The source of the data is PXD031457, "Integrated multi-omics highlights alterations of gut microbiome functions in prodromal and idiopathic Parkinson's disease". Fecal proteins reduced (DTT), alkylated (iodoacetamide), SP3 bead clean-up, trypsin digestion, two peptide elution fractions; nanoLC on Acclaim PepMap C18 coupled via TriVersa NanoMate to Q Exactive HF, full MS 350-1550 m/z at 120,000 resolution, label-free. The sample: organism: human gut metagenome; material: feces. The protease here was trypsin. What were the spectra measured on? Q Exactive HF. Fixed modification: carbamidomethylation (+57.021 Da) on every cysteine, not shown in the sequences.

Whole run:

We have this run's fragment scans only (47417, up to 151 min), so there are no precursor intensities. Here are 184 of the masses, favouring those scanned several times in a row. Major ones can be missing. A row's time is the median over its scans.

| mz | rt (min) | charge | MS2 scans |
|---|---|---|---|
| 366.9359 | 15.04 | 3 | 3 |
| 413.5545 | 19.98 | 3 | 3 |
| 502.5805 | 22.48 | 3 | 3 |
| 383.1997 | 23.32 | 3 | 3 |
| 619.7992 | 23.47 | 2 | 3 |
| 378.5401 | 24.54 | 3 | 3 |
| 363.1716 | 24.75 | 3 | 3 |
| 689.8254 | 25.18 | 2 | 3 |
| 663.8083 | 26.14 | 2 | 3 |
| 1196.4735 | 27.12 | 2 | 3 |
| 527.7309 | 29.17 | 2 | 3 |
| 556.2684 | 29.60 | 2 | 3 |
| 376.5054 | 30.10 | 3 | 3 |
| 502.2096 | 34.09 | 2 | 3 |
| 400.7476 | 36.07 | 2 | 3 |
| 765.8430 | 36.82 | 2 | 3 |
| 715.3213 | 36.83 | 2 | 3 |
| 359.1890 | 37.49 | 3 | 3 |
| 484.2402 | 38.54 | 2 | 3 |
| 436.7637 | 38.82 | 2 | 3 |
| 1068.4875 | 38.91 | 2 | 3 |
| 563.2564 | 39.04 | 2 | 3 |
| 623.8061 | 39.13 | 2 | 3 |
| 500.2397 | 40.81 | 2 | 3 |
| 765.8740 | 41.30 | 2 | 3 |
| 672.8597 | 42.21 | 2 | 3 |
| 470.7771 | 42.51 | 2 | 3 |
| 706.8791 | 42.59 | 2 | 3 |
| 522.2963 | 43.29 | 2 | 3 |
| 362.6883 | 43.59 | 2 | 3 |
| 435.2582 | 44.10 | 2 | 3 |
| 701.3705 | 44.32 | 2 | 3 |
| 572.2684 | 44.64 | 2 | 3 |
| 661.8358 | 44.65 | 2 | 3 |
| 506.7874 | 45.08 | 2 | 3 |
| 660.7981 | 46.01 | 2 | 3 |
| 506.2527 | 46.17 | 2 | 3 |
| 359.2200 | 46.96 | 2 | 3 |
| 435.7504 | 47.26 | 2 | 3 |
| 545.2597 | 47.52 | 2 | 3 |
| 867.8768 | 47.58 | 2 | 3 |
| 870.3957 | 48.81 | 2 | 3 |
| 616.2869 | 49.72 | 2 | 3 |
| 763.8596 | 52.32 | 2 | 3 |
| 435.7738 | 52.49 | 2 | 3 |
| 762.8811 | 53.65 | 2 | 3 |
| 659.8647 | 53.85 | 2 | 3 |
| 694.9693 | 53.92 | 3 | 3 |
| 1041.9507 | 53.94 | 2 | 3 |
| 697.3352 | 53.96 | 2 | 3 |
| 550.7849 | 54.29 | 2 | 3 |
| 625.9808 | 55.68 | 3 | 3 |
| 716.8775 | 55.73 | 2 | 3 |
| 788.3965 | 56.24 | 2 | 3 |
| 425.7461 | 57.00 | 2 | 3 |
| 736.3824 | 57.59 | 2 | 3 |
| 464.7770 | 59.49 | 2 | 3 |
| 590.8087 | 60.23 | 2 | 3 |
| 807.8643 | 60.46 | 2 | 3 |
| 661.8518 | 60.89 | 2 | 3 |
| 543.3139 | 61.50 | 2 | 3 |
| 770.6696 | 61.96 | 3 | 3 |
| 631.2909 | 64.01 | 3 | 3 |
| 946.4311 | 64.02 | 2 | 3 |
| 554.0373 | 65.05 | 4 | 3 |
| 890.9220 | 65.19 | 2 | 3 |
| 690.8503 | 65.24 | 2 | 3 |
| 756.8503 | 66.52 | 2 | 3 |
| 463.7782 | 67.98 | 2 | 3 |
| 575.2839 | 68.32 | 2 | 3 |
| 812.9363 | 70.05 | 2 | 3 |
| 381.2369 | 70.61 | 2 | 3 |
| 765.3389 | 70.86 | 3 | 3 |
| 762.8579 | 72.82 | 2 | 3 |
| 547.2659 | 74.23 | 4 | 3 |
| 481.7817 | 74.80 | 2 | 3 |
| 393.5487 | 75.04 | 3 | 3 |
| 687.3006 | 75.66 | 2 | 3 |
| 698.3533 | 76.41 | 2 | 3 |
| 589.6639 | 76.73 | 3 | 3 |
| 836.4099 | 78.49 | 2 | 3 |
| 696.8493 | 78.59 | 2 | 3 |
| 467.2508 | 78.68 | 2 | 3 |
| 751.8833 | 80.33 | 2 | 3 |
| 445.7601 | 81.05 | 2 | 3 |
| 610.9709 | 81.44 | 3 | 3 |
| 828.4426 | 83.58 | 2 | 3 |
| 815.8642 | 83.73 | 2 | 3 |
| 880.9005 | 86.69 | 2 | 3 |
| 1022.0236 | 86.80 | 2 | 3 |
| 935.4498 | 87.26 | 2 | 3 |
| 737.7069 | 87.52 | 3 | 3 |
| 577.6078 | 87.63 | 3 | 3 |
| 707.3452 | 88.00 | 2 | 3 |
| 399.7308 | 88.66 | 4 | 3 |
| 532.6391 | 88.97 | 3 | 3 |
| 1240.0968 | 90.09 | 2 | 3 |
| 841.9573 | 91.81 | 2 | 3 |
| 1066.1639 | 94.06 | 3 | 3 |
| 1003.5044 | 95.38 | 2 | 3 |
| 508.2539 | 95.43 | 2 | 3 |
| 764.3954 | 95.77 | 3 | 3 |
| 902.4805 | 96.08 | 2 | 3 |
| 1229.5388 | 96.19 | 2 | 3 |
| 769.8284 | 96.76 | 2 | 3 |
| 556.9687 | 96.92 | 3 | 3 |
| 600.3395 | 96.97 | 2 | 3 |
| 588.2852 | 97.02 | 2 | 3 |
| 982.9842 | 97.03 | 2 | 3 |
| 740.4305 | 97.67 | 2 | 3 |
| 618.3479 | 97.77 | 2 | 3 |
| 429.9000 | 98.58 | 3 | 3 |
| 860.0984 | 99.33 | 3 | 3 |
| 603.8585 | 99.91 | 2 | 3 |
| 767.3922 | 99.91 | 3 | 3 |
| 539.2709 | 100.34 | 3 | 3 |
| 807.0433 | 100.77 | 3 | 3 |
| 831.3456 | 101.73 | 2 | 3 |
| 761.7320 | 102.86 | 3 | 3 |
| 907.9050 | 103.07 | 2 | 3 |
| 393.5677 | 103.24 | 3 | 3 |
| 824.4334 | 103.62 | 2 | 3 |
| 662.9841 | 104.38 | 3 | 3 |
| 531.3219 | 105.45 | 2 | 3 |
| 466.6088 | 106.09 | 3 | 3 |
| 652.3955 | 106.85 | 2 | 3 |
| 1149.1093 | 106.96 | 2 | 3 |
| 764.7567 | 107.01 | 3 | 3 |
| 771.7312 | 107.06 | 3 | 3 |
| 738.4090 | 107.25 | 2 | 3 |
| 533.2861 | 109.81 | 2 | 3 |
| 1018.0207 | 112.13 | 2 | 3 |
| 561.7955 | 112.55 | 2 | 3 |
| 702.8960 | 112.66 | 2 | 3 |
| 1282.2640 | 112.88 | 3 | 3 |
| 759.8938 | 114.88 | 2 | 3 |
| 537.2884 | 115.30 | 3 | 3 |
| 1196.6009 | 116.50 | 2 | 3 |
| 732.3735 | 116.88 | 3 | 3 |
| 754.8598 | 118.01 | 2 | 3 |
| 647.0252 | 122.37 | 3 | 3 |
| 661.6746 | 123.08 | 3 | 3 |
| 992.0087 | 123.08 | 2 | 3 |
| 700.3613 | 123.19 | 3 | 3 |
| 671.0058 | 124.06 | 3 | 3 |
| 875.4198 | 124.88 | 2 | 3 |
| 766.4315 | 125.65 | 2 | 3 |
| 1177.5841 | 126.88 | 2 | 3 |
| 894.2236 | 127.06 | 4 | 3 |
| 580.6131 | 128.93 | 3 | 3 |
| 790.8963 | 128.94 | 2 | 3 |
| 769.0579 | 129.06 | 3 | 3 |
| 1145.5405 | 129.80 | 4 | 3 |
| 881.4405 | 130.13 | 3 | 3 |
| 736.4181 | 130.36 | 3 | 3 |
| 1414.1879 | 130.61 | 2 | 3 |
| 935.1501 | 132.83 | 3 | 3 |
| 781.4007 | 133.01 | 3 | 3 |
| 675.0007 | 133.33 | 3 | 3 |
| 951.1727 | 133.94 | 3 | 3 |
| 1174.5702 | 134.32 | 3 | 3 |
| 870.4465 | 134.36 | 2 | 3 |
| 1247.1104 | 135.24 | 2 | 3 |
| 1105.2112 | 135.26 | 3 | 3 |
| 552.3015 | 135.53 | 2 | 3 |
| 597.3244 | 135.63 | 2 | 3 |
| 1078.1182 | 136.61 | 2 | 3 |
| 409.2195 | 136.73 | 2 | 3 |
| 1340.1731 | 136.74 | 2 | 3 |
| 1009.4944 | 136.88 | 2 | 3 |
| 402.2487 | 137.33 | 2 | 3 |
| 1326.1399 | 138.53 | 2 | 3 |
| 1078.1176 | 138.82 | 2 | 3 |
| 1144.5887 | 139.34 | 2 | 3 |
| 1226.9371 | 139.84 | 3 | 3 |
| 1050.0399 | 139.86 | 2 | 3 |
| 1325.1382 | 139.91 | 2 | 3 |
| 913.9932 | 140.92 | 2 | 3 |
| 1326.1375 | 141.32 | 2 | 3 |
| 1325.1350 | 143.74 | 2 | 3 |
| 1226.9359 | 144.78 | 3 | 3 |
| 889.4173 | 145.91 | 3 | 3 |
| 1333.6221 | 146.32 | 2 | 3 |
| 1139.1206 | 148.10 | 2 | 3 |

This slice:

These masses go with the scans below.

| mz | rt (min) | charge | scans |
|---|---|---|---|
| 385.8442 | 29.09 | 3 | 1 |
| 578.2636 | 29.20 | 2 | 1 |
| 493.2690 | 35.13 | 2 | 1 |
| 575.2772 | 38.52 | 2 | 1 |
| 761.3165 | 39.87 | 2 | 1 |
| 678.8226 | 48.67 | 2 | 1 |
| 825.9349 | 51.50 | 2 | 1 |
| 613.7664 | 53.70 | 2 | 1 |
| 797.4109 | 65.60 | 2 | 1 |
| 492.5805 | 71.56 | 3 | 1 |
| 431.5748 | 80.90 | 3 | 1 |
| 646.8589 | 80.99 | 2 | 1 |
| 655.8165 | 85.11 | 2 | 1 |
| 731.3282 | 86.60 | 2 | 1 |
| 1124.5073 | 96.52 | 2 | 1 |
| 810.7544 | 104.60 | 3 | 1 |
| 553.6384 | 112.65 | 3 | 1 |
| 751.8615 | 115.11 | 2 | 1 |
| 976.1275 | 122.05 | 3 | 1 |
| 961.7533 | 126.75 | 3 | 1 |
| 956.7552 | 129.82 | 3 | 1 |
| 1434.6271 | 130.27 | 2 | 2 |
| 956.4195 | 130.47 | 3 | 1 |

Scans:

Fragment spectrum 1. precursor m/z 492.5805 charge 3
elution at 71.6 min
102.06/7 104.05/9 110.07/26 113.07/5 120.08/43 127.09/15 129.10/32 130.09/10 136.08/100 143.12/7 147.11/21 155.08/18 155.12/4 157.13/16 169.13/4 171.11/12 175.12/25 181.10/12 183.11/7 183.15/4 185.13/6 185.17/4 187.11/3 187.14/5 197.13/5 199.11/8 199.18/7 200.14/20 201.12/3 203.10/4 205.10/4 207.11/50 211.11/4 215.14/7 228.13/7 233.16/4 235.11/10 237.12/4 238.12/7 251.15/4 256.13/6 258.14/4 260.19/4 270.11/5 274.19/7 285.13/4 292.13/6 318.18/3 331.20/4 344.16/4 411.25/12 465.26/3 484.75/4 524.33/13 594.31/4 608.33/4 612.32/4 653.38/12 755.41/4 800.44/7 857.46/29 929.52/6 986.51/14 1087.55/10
Labelled peaks:
  175.12 y1
  274.19 y2
  411.25 y3
  524.33 y4
  653.38 y5
  800.44 y6
  857.46 y7
  986.51 y8
  1087.55 y9
  235.11 b2
  292.13 b3
  318.18 y5-H2O²⁺
  484.75 y8-H2O²⁺
  207.11 a2
  127.09 int(GP-CO)
  155.08 int(GP)
  171.11 int(PT-CO)
  181.10 int(PT-H2O)
  199.11 int(PT)
  205.10 int(GF)
  238.12 int(GPT-H2O)
  251.15 int(LH)
  256.13 int(GPT)
  102.06 imm. E
  110.07 imm. H
  120.08 imm. F
  136.08 imm. Y
Peptide: AYGPTEGFELHVR (prob. 0.99)

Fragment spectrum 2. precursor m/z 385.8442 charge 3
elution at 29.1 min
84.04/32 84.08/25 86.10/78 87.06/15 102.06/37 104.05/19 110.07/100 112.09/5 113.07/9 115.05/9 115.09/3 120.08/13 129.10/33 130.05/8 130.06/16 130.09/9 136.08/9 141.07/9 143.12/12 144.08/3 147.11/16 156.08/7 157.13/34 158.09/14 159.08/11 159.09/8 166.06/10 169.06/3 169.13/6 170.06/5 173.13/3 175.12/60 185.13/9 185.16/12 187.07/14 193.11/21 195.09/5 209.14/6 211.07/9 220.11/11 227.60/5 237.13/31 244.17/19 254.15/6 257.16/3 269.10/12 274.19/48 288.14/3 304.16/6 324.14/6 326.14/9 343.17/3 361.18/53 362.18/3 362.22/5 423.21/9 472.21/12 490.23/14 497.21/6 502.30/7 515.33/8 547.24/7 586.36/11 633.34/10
Labelled peaks:
  175.12 y1
  304.16 y2
  361.18 y3
  490.23 y4
  547.24 y5
  237.13 b2
  423.21 b3
  158.09 y1-NH3
  472.21 y4-H2O
  209.14 a2
  84.04 imm. E-H2O
  102.06 imm. E
  110.07 imm. H
  112.09 imm. R-NH3
  159.09 imm. W
Peptide: VHWEGGEGER (prob. 0.99)

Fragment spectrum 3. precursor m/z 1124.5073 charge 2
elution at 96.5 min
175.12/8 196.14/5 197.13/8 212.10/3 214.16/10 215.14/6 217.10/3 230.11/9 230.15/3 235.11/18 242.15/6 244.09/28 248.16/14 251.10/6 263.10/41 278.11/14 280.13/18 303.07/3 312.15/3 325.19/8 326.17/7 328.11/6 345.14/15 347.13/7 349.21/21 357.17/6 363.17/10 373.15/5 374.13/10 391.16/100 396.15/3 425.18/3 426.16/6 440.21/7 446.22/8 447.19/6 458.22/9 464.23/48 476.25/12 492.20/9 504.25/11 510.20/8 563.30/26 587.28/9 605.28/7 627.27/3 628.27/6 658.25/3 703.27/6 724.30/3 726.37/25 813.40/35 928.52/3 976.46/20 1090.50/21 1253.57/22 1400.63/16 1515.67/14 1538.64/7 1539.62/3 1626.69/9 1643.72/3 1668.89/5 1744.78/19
Labelled peaks:
  248.16 y2
  349.21 y3
  464.23 y4
  563.30 y5
  726.37 y6
  813.40 y7
  976.46 y8
  1090.50 y9
  1253.57 y10
  1400.63 y11
  1515.67 y12
  1643.72 y13
  1744.78 y14
  263.10 b2
  391.16 b3
  504.25 b4
  605.28 b5
  230.15 y2-H2O
  446.22 y4-H2O
  1626.69 y13-NH3
  373.15 b3-H2O
  374.13 b3-NH3
  587.28 b5-H2O
  235.11 a2
  363.17 a3
  476.25 a4
  197.13 int(IT-H2O)
  212.10 int(TQ-H2O)
  214.16 int(QI-CO)
  215.14 int(IT)
  230.11 int(TQ)
  242.15 int(QI)
  244.09 int(DQ)
  251.10 int(YS)
  278.11 int(YN)
  345.14 int(TQD)
  357.17 int(DQI)
  425.18 int(FYN)
  426.16 int(DFY)
  458.22 int(DQIT)
  492.20 int(TQDF)
Peptide: FDQITQDFYNYSYVDTTK (prob. 0.99)

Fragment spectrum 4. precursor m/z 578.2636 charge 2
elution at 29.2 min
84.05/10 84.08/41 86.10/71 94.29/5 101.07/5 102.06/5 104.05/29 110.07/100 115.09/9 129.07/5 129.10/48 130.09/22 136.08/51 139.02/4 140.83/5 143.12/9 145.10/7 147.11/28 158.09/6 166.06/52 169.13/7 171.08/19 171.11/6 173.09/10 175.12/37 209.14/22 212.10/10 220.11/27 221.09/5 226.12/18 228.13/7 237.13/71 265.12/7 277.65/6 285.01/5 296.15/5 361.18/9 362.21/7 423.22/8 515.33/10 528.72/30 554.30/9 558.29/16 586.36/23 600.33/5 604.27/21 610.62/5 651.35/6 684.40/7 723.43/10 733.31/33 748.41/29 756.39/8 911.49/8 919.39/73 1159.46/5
The same neutral mass as scan 2, at another charge and at about the same time. The peaks in common include that scan's b2, b3, y1 and y3.
Labelled peaks:
  175.12 y1
  361.18 y3
  604.27 y6
  733.31 y7
  919.39 y8
  528.72 y9²⁺
  237.13 b2
  423.22 b3
  158.09 y1-NH3
  265.12 y5-H2O²⁺
  209.14 a2
  84.05 imm. E-H2O
  102.06 imm. E
  110.07 imm. H
Peptide: VHWEGGEGER (prob. 0.99)

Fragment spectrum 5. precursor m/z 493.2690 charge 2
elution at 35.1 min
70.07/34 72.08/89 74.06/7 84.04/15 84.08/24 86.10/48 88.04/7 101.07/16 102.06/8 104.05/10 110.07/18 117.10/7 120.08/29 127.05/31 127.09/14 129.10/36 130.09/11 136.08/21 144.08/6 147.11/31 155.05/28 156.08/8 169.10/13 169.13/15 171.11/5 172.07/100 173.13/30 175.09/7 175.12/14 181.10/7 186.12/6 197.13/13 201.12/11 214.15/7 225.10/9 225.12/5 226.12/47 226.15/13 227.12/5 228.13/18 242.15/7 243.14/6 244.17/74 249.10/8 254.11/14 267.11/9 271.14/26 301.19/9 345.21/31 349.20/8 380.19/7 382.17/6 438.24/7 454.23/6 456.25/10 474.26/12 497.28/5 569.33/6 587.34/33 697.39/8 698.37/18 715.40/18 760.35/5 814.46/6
Labelled peaks:
  147.11 y1
  244.17 y2
  345.21 y3
  474.26 y4
  587.34 y5
  715.40 y6
  814.46 y7
  172.07 b2
  271.14 b3
  129.10 y1-H2O
  130.09 y1-NH3
  226.15 y2-H2O
  456.25 y4-H2O
  569.33 y5-H2O
  697.39 y6-H2O
  698.37 y6-NH3
  349.20 y6-H2O²⁺
  155.05 b2-NH3
  254.11 b3-NH3
  382.17 b4-NH3
  144.08 a2
  243.14 a3
  214.15 int(QI-CO)
  228.13 int(VQ)
  242.15 int(QI)
  70.07 imm. P
  72.08 imm. V
  74.06 imm. T
  84.04 imm. E-H2O
  84.08 imm. K-NH3
  86.10 imm. L/I
  101.07 imm. Q
  102.06 imm. E
Peptide: GNVQIETPK (prob. 0.99)

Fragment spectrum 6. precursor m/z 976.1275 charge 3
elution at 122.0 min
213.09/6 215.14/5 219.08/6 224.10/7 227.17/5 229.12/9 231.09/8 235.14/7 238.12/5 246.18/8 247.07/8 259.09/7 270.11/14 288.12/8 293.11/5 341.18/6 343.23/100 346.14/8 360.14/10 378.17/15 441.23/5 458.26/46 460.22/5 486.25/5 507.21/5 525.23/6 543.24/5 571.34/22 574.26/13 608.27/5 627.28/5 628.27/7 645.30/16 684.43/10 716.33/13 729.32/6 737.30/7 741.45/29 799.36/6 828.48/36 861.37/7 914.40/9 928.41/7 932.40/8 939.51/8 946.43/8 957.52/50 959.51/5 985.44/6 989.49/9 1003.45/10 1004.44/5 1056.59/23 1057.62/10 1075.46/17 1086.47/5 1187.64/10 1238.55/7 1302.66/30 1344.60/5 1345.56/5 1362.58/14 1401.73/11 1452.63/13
Labelled peaks:
  246.18 y2
  343.23 y3
  458.26 y4
  571.34 y5
  684.43 y6
  741.45 y7
  828.48 y8
  957.52 y9
  1056.59 y10
  1187.64 y11
  1302.66 y12
  1401.73 y13
  288.12 b3
  543.24 b6
  861.37 b9
  932.40 b10
  1003.45 b11
  1362.58 b14
  441.23 y4-NH3
  939.51 y9-H2O
  270.11 b3-H2O
  525.23 b6-H2O
  729.32 b8-H2O
  914.40 b10-H2O
  985.44 b11-H2O
  1345.56 b14-NH3
  213.09 int(DP)
  219.08 int(DM-CO)
  227.17 int(IL)
  229.12 int(VE)
  247.07 int(DM)
  259.09 int(EE)
  293.11 int(EY)
  346.14 int(VDM)
  360.14 int(TEE)
  378.17 int(YVD)
  460.22 int(PGTGF)
  574.26 int(PGTGFN)
Peptide: ESAPGTGFNAATEEYVDMVESGILDPVK (prob. 0.99)

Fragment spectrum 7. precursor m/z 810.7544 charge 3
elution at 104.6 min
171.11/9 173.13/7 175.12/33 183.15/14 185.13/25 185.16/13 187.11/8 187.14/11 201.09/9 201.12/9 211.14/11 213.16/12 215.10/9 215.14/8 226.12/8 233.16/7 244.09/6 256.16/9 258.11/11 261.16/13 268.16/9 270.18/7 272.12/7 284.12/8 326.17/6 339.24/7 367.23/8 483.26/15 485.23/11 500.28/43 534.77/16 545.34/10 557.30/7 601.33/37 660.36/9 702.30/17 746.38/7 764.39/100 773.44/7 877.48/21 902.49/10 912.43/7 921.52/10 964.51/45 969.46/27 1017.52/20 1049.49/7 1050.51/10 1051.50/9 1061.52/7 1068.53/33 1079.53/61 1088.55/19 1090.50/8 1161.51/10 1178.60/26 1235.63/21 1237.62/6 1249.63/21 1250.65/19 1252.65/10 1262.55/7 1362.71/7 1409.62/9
Labelled peaks:
  175.12 y1
  500.28 y4
  601.33 y5
  764.39 y6
  877.48 y7
  964.51 y8
  1079.53 y9
  1178.60 y10
  1249.63 y11
  1362.71 y12
  702.30 b6
  912.43 b8
  969.46 b9
  485.23 b9²⁺
  1068.53 b10
  534.77 b10²⁺
  1252.65 b12
  483.26 y4-NH3
  746.38 y6-H2O
  1061.52 y9-H2O
  226.12 b2-NH3
  1050.51 b10-H2O
  1051.50 b10-NH3
  1235.63 b12-NH3
  171.11 int(IG)
  173.13 int(SI-CO)
  183.15 int(PI-CO)
  185.13 int(LA)
  185.16 int(VL-CO)
  187.11 int(VD-CO)
  201.12 int(SI)
  211.14 int(PI)
  213.16 int(VL)
  215.10 int(VD)
  244.09 int(NE)
  268.16 int(PIG)
  270.18 int(IGV)
  326.17 int(PVE)
  367.23 int(PIGV)
Peptide: NKNEDTPIGVLAVDSIYTPVER (prob. 0.99)

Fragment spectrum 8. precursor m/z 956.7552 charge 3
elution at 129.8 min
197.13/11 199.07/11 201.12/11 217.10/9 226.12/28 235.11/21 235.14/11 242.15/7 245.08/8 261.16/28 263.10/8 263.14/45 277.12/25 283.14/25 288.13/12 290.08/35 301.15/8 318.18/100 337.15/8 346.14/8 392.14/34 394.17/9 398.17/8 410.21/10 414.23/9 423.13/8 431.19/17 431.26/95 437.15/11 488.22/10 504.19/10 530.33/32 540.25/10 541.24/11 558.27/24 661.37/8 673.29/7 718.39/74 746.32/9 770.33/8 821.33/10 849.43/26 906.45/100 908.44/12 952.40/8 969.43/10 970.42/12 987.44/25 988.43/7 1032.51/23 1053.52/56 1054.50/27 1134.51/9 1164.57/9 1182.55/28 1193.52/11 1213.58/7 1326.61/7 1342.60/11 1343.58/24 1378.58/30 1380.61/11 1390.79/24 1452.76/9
Labelled peaks:
  261.16 y2
  318.18 y3
  849.43 y8
  906.45 y9
  1053.52 y10
  1182.55 y11
  1342.60 y12
  558.27 b6
  673.29 b7
  987.44 b10
  1134.51 b11
  1378.58 b13
  301.15 y3-NH3
  1164.57 y11-H2O
  988.43 y17-H2O²⁺
  394.17 b5-NH3
  540.25 b6-H2O
  541.24 b6-NH3
  969.43 b10-H2O
  970.42 b10-NH3
  226.12 int(GPA)
  283.14 int(QGP)
  288.13 int(GMV)
  392.14 int(FED)
  423.13 int(DFC)
  431.19 int(PAFD)
  437.15 int(FCE)
Peptide: GQGPAFDNSLFEDFCEFGLGMVMGNK picked at isotope +1 (prob. 0.90)

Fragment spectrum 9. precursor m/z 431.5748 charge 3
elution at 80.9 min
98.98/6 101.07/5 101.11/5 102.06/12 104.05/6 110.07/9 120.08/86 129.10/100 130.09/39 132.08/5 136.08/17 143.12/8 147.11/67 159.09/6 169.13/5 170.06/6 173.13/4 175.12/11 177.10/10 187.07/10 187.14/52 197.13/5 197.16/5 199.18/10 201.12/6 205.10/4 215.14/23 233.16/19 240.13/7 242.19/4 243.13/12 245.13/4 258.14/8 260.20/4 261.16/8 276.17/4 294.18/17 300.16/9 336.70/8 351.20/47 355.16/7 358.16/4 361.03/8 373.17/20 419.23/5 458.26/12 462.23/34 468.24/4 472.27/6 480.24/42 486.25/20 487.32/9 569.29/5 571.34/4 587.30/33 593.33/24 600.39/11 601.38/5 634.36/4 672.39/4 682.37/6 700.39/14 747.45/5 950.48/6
Labelled peaks:
  147.11 y1
  294.18 y2
  351.20 y3
  480.24 y4
  593.33 y5
  950.48 y8
  215.14 b2
  472.27 b4
  587.30 b5
  700.39 b6
  129.10 y1-H2O
  130.09 y1-NH3
  276.17 y2-H2O
  462.23 y4-H2O
  197.13 b2-H2O
  569.29 b5-H2O
  682.37 b6-H2O
  187.14 a2
  672.39 a6
  177.10 int(GF-CO)
  187.07 int(EG)
  205.10 int(GF)
  240.13 int(KE-H2O)
  242.19 int(LK)
  243.13 int(LE)
  258.14 int(KE)
  300.16 int(LEG)
  355.16 int(KED-H2O)
  358.16 int(EDI)
  373.17 int(KED)
  101.11 imm. K
  102.06 imm. E
  120.08 imm. F
Peptide: TLKEDILEGFK (prob. 0.99)

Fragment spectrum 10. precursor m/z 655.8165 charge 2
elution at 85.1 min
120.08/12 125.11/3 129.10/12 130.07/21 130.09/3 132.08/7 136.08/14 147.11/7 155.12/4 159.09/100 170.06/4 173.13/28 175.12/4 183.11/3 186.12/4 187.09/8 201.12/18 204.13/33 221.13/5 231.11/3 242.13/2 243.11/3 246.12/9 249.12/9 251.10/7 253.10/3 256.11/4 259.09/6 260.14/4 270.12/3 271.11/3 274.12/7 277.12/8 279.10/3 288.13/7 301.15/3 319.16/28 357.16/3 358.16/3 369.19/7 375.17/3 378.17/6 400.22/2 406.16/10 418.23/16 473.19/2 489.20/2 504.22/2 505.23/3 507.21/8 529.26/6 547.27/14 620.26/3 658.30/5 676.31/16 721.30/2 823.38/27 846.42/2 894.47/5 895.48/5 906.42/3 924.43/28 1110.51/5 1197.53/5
Labelled peaks:
  147.11 y1
  204.13 y2
  319.16 y3
  418.23 y4
  547.27 y5
  676.31 y6
  823.38 y7
  924.43 y8
  1110.51 y9
  1197.53 y10
  201.12 b2
  129.10 y1-H2O
  130.09 y1-NH3
  186.12 y2-H2O
  301.15 y3-H2O
  400.22 y4-H2O
  529.26 y5-H2O
  658.30 y6-H2O
  906.42 y8-H2O
  183.11 b2-H2O
  369.19 b3-H2O
  173.13 a2
  221.13 int(TF-CO)
  231.11 int(TF-H2O)
  246.12 int(SW-CO)
  249.12 int(TF)
  256.11 int(SW-H2O)
  259.09 int(EE)
  260.14 int(WT-CO)
  270.12 int(WT-H2O)
  274.12 int(SW)
  277.12 int(FE)
  288.13 int(WT)
  357.16 int(SWT-H2O)
  358.16 int(EEV)
  375.17 int(SWT)
  378.17 int(TFE)
  406.16 int(FEE)
  505.23 int(FEEV)
  507.21 int(TFEE)
  120.08 imm. F
  159.09 imm. W
Peptide: LSWTFEEVDGK (prob. 0.99)

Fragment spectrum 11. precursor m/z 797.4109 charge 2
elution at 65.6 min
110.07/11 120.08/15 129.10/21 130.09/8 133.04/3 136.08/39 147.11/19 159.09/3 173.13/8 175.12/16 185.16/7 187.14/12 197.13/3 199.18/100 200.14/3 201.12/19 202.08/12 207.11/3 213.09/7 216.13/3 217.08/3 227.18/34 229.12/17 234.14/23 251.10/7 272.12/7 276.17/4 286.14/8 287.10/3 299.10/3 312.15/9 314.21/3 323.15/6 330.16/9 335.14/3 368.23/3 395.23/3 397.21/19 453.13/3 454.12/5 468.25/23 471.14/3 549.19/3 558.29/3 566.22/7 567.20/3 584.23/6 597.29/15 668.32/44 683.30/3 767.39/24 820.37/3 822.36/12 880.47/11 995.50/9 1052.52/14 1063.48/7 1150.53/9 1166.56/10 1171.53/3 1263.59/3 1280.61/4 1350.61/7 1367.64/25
Labelled peaks:
  147.11 y1
  234.14 y2
  397.21 y3
  468.25 y4
  597.29 y5
  668.32 y6
  767.39 y7
  880.47 y8
  995.50 y9
  1052.52 y10
  1166.56 y11
  1280.61 y12
  1367.64 y13
  227.18 b2
  314.21 b3
  129.10 y1-H2O
  130.09 y1-NH3
  216.13 y2-H2O
  1263.59 y12-NH3
  1350.61 y13-NH3
  199.18 a2
  173.13 int(IS-CO)
  201.12 int(IS)
  202.08 int(SN)
  229.12 int(DL)
  251.10 int(YS)
  272.12 int(AEA)
  286.14 int(GDL)
  287.10 int(NGD)
  136.08 imm. Y
Peptide: IISNNGDLVAEAYSK (prob. 0.99)

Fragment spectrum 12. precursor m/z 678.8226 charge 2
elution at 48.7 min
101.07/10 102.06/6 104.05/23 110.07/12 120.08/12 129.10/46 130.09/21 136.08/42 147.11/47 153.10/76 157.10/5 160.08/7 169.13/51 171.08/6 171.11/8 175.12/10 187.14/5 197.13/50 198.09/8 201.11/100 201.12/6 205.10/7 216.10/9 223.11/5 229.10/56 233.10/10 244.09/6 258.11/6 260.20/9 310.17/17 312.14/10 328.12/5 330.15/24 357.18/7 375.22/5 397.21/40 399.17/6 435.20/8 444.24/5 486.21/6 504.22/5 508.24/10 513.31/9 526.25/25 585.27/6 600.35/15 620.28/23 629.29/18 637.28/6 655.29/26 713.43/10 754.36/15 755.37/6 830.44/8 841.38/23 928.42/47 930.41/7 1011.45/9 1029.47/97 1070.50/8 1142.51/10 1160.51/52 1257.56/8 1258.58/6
Labelled peaks:
  147.11 y1
  310.17 y2
  397.21 y3
  526.25 y4
  655.29 y5
  754.36 y6
  928.42 y8
  1029.47 y9
  1160.51 y10
  1257.56 y11
  629.29 y11²⁺
  197.13 b2
  129.10 y1-H2O
  130.09 y1-NH3
  508.24 y4-H2O
  637.28 y5-H2O
  1011.45 y9-H2O
  1142.51 y10-H2O
  620.28 y11-H2O²⁺
  585.27 b6-H2O
  169.13 a2
  201.11 int(PM-CO)
  205.10 int(MT-CO)
  229.10 int(PM)
  233.10 int(MT)
  312.14 int(PMT-H2O)
  330.15 int(PMT)
  102.06 imm. E
  104.05 imm. M
  136.08 imm. Y
Peptide: VPMTSSVEESYK (prob. 0.99)

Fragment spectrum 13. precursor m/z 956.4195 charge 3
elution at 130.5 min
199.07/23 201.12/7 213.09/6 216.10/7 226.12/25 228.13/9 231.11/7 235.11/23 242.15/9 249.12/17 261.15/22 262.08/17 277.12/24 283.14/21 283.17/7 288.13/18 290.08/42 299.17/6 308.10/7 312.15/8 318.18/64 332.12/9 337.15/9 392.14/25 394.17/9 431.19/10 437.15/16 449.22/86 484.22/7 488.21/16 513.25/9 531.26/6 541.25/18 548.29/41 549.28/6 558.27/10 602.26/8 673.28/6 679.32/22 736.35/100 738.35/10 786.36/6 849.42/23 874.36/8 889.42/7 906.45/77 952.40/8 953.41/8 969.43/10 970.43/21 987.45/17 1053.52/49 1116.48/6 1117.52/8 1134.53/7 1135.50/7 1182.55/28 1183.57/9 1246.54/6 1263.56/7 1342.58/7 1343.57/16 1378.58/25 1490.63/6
Labelled peaks:
  261.15 y2
  318.18 y3
  449.22 y4
  548.29 y5
  679.32 y6
  736.35 y7
  849.42 y8
  906.45 y9
  1053.52 y10
  1182.55 y11
  1342.58 y12
  558.27 b6
  673.28 b7
  874.36 b9
  987.45 b10
  1134.53 b11
  1263.56 b12
  1378.58 b13
  531.26 y5-NH3
  889.42 y9-NH3
  394.17 b5-NH3
  541.25 b6-NH3
  969.43 b10-H2O
  970.43 b10-NH3
  1246.54 b12-NH3
  201.12 int(SL)
  226.12 int(GPA)
  228.13 int(GLG)
  231.11 int(MV)
  249.12 int(FE-CO)
  262.08 int(CE-CO)
  277.12 int(FE)
  283.14 int(QGP)
  288.13 int(GMV)
  290.08 int(CE)
  308.10 int(FC)
  392.14 int(FED)
  431.19 int(PAFD)
  437.15 int(FCE)
Peptide: GQGPAFDNSLFEDFCEFGLGMVMGNK (prob. 0.99)

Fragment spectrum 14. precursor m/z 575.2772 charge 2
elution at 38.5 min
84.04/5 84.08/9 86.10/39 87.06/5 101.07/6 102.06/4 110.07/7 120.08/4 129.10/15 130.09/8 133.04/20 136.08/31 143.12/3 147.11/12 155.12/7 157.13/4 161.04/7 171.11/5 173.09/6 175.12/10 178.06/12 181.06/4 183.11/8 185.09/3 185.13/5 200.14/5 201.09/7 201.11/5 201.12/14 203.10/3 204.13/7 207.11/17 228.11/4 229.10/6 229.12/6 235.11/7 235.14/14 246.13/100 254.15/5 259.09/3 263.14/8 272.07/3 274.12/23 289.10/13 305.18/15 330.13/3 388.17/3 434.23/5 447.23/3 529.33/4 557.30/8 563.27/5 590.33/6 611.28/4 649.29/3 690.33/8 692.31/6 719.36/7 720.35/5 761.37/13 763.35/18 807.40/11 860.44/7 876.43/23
Labelled peaks:
  147.11 y1
  204.13 y2
  305.18 y3
  434.23 y4
  563.27 y5
  692.31 y6
  763.35 y7
  876.43 y8
  274.12 b2
  129.10 y1-H2O
  130.09 y1-NH3
  133.04 a1
  246.13 a2
  157.13 int(IA-CO)
  185.13 int(IA)
  259.09 int(EE)
  330.13 int(AEE)
  84.04 imm. E-H2O
  84.08 imm. K-NH3
  86.10 imm. L/I
  102.06 imm. E
Peptide: CIIAEEETGK (prob. 0.99)

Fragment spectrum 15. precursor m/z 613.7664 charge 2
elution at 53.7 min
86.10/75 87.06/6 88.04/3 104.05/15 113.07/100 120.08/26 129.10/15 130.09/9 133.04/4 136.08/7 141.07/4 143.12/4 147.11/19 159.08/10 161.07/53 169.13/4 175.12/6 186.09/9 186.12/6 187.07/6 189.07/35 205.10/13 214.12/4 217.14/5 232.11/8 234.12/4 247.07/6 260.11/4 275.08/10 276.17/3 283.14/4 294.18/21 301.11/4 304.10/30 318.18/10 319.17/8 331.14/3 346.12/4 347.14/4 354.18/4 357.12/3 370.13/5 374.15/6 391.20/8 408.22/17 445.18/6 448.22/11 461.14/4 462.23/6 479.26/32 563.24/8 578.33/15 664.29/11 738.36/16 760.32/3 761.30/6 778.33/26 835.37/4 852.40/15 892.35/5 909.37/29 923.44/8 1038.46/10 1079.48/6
Labelled peaks:
  147.11 y1
  294.18 y2
  408.22 y3
  479.26 y4
  578.33 y5
  738.36 y6
  852.40 y7
  923.44 y8
  1038.46 y9
  189.07 b2
  304.10 b3
  129.10 y1-H2O
  130.09 y1-NH3
  276.17 y2-H2O
  391.20 y3-NH3
  835.37 y7-NH3
  357.12 b4-H2O
  161.07 a2
  159.08 int(DA-CO)
  186.09 int(AN)
  187.07 int(DA)
  232.11 int(CV-CO)
  247.07 int(MD)
  260.11 int(CV)
  275.08 int(NC)
  301.11 int(DAN)
  331.14 int(CVA)
  346.12 int(ANC)
  374.15 int(NCV)
  445.18 int(ANCV)
  461.14 int(DANC)
  87.06 imm. N
  88.04 imm. D
  104.05 imm. M
  120.08 imm. F
  133.04 imm. C(cam)
Peptide: GMDANCVANFK (prob. 0.99)
Probable co-eluting peptide: FGIMNTDESGR [z=2] - y1 175.12, b2 205.10, b3 318.18, y3 319.17, y4 448.22, y5 563.24, y6 664.29, y7 778.33, y8 909.37, y10 1079.48

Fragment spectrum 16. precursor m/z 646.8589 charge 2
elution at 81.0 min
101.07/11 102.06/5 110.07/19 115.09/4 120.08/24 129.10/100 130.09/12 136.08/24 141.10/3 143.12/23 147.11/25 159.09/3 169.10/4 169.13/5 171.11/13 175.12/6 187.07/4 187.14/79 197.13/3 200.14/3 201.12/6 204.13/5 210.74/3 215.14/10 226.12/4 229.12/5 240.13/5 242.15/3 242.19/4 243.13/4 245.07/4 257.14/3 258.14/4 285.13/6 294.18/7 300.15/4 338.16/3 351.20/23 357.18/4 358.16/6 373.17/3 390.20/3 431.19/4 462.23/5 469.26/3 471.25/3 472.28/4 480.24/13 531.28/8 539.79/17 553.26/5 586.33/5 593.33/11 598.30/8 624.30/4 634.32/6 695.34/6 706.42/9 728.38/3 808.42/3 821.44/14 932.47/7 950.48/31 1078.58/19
The same neutral mass as scan 9, at another charge and at about the same time. The peaks in common include scan 9's b2, b4, y1, y2, y3, y4, y5 and y8.
Labelled peaks:
  147.11 y1
  294.18 y2
  351.20 y3
  480.24 y4
  593.33 y5
  706.42 y6
  821.44 y7
  950.48 y8
  1078.58 y9
  539.79 y9²⁺
  215.14 b2
  472.28 b4
  129.10 y1-H2O
  130.09 y1-NH3
  462.23 y4-H2O
  932.47 y8-H2O
  531.28 y9-NH3²⁺
  197.13 b2-H2O
  187.14 a2
  187.07 int(EG)
  201.12 int(DI-CO)
  229.12 int(DI)
  240.13 int(KE-H2O)
  242.19 int(LK)
  243.13 int(LE)
  245.07 int(ED)
  258.14 int(KE)
  300.15 int(LEG)
  358.16 int(EDI)
  373.17 int(KED)
  471.25 int(EDIL)
  102.06 imm. E
  120.08 imm. F
Peptide: TLKEDILEGFK (prob. 0.99)

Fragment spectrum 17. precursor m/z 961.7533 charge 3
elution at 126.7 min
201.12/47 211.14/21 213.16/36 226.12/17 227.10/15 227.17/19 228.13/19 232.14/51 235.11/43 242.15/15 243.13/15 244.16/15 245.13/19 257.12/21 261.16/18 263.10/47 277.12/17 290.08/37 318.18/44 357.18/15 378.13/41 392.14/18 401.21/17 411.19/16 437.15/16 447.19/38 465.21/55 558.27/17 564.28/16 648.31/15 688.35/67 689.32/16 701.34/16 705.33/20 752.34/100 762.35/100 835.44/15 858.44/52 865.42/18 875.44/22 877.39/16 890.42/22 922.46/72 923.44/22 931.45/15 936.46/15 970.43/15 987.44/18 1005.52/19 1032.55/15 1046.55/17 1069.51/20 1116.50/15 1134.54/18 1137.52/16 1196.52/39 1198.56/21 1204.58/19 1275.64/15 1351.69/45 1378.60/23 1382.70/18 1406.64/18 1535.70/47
Against scan 13, this peptide measures about 16.00 Da heavier. Shared peaks include scan 13's b6, b10, b11, b13, y2 and y3. Moved by the same mass: scan 13's y4 to 465.21, y5 to 564.28, y7 to 752.34, y8 to 865.42, y9 to 922.46.
Labelled peaks:
  261.16 y2
  318.18 y3
  465.21 y4
  564.28 y5
  752.34 y7
  865.42 y8
  922.46 y9
  1069.51 y10
  1198.56 y11
  411.19 b5
  558.27 b6
  987.44 b10
  1134.54 b11
  1378.60 b13
  401.21 y4-CH4SO
  688.35 y7-CH4SO
  1005.52 y10-CH4SO
  970.43 b10-NH3
  1116.50 b11-H2O
  226.12 int(GPA)
  228.13 int(GLG)
  392.14 int(FED)
  437.15 int(FCE)
Peptide: GQGPAFDNSLFEDFCEFGLGMVM[+15.9949]GNK (prob. 0.99)

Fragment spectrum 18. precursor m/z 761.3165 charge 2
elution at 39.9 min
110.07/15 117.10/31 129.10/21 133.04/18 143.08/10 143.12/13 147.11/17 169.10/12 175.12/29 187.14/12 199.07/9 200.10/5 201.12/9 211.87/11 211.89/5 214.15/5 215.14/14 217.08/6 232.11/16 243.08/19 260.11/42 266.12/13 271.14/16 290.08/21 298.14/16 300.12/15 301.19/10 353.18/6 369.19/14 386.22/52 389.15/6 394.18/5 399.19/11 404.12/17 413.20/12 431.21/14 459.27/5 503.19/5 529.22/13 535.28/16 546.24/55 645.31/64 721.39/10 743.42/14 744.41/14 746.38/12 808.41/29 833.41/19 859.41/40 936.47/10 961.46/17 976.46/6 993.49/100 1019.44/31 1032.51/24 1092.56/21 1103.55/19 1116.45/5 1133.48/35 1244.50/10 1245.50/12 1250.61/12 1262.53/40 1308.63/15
Labelled peaks:
  175.12 y1
  386.22 y3
  546.24 y4
  645.31 y5
  859.41 y7
  1019.44 y8
  1133.48 y9
  1262.53 y10
  260.11 b2
  389.15 b3
  503.19 b4
  369.19 y3-NH3
  529.22 y4-NH3
  1116.45 y9-NH3
  1244.50 y10-H2O
  1245.50 y10-NH3
  232.11 a2
  404.12 int(CEN)
  133.04 imm. C(cam)
Peptide: VCENCVDVCPNR (prob. 0.99)

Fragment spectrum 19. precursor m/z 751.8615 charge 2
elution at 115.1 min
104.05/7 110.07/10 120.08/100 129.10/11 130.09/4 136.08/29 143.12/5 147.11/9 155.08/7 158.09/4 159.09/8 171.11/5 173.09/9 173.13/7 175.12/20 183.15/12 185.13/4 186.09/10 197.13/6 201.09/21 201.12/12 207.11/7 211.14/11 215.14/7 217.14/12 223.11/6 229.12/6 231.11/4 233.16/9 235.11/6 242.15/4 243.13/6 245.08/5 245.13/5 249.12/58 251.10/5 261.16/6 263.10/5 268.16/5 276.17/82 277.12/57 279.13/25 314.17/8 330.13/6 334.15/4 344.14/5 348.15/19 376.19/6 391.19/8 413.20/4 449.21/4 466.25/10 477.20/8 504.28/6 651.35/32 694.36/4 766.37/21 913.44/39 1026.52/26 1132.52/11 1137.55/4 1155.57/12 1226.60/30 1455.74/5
Labelled peaks:
  175.12 y1
  276.17 y2
  391.19 y3
  504.28 y4
  651.35 y5
  766.37 y6
  913.44 y7
  1026.52 y8
  1155.57 y9
  1226.60 y10
  277.12 b2
  348.15 b3
  477.20 b4
  158.09 y1-NH3
  1137.55 y9-H2O
  249.12 a2
  449.21 a4
  173.09 int(EA-CO)
  201.09 int(EA)
  201.12 int(ID-CO)
  215.14 int(EL-CO)
  229.12 int(ID)
  233.16 int(LF-CO)
  235.11 int(FD-CO)
  243.13 int(EL)
  261.16 int(LF)
  263.10 int(FD)
  314.17 int(AEL)
  330.13 int(EAE)
  376.19 int(LFD)
  120.08 imm. F
Peptide: FEAELFDFIDTR (prob. 0.99)

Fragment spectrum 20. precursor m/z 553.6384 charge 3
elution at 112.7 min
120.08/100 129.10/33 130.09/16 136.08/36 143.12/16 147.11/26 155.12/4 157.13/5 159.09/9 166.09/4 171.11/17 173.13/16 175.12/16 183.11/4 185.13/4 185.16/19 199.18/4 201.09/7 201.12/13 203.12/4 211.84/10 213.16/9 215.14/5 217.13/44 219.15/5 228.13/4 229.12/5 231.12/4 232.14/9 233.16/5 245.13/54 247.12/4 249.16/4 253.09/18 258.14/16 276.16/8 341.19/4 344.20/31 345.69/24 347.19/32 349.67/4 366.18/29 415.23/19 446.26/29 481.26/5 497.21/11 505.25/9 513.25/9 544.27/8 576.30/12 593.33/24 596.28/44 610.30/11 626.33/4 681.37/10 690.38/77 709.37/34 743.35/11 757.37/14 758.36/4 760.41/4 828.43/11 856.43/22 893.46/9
Labelled peaks:
  147.11 y1
  276.16 y2
  347.19 y3
  446.26 y4
  593.33 y5
  690.38 y6
  345.69 y6²⁺
  231.12 b2
  344.20 b3
  481.26 b4
  596.28 b5
  709.37 b6
  856.43 b7
  129.10 y1-H2O
  130.09 y1-NH3
  258.14 y2-H2O
  576.30 y5-NH3
  203.12 a2
  143.12 int(VA-CO)
  171.11 int(VA)
  201.09 int(AE)
  201.12 int(DI-CO)
  217.13 int(PF-CO)
  229.12 int(DI)
  245.13 int(PF)
  253.09 int(HD)
  366.18 int(IHD)
  415.23 int(PFVA)
  497.21 int(MIHD)
  513.25 int(HDIF)
  544.27 int(PFVAE)
  120.08 imm. F
Peptide: VMIHDIFIPFVAEK (prob. 0.99)

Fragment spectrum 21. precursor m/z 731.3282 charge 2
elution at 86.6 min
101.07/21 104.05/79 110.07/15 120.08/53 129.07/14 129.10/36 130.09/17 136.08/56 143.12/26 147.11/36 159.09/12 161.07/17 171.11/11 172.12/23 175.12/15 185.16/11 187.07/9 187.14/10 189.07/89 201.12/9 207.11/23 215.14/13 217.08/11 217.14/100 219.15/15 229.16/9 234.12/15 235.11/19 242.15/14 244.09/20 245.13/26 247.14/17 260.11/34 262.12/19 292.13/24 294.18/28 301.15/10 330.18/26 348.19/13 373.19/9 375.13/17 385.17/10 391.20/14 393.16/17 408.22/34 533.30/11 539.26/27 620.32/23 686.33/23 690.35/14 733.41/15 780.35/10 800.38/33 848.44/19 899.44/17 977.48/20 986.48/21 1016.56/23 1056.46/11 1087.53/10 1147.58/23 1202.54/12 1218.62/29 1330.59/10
Labelled peaks:
  147.11 y1
  294.18 y2
  408.22 y3
  539.26 y4
  686.33 y5
  800.38 y6
  899.44 y7
  986.48 y8
  1087.53 y9
  1202.54 y10
  189.07 b2
  260.11 b3
  375.13 b4
  129.10 y1-H2O
  130.09 y1-NH3
  391.20 y3-NH3
  161.07 a2
  244.09 int(GAD)
  301.15 int(SVN)
  393.16 int(NFM)
  104.05 imm. M
  120.08 imm. F
Peptide: MGADTSVNFMNFK (prob. 0.99)

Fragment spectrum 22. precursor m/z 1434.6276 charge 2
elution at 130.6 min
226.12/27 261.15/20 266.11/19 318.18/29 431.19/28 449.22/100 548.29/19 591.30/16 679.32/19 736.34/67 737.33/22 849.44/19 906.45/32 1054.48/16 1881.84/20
Labelled peaks:
  261.15 y2
  318.18 y3
  449.22 y4
  548.29 y5
  679.32 y6
  736.34 y7
  849.44 y8
  906.45 y9
  226.12 int(GPA)
  431.19 int(PAFD)
Peptide: GQGPAFDNSLFEDFCEFGLGMVMGNK picked at isotope +1 (prob. 0.90)

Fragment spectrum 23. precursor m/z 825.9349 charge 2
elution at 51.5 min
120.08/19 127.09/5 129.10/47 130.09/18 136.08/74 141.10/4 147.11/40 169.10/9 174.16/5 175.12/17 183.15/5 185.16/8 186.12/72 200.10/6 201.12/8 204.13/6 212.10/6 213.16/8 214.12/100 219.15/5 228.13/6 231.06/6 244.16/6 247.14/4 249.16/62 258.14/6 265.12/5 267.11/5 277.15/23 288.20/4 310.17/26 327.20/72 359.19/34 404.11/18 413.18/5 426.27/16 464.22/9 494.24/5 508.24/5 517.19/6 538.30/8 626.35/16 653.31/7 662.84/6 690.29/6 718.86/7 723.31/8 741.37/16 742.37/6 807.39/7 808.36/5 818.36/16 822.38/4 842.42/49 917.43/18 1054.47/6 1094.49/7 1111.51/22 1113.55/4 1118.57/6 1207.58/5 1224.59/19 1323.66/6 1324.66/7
Labelled peaks:
  147.11 y1
  690.29 y6
  818.36 y7
  917.43 y8
  1111.51 y10
  1224.59 y11
  1323.66 y12
  718.86 y13²⁺
  214.12 b2
  327.20 b3
  426.27 b4
  538.30 b10²⁺
  129.10 y1-H2O
  130.09 y1-NH3
  258.14 y2-NH3
  1094.49 y10-NH3
  1207.58 y11-NH3
  310.17 b3-NH3
  186.12 a2
  185.16 int(VI-CO)
  213.16 int(VI)
  228.13 int(VQ)
  1324.66 y12 isotope
Peptide: NVIVLGHVQDENGQK picked at isotope +1 (prob. 0.99)

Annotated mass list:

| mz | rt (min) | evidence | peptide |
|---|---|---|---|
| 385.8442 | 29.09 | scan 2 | VHWEGGEGER |
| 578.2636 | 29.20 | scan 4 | VHWEGGEGER |
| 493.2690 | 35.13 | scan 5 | GNVQIETPK |
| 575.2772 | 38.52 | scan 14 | CIIAEEETGK |
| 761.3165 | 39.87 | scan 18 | VCENCVDVCPNR |
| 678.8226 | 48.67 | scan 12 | VPMTSSVEESYK |
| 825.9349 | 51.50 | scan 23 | NVIVLGHVQDENGQK picked at isotope +1 |
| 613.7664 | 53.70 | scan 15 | GMDANCVANFK |
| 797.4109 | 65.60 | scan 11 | IISNNGDLVAEAYSK |
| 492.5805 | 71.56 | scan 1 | AYGPTEGFELHVR |
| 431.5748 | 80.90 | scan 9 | TLKEDILEGFK |
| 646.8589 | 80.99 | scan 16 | TLKEDILEGFK |
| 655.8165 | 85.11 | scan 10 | LSWTFEEVDGK |
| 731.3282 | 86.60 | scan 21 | MGADTSVNFMNFK |
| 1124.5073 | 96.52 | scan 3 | FDQITQDFYNYSYVDTTK |
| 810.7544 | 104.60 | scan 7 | NKNEDTPIGVLAVDSIYTPVER |
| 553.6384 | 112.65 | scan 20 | VMIHDIFIPFVAEK |
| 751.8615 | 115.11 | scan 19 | FEAELFDFIDTR |
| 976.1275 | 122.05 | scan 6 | ESAPGTGFNAATEEYVDMVESGILDPVK |
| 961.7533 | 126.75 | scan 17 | GQGPAFDNSLFEDFCEFGLGMVM[+15.9949]GNK |
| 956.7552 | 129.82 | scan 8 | GQGPAFDNSLFEDFCEFGLGMVMGNK picked at isotope +1 |
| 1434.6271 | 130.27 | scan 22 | GQGPAFDNSLFEDFCEFGLGMVMGNK picked at isotope +1 |
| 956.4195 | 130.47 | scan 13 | GQGPAFDNSLFEDFCEFGLGMVMGNK |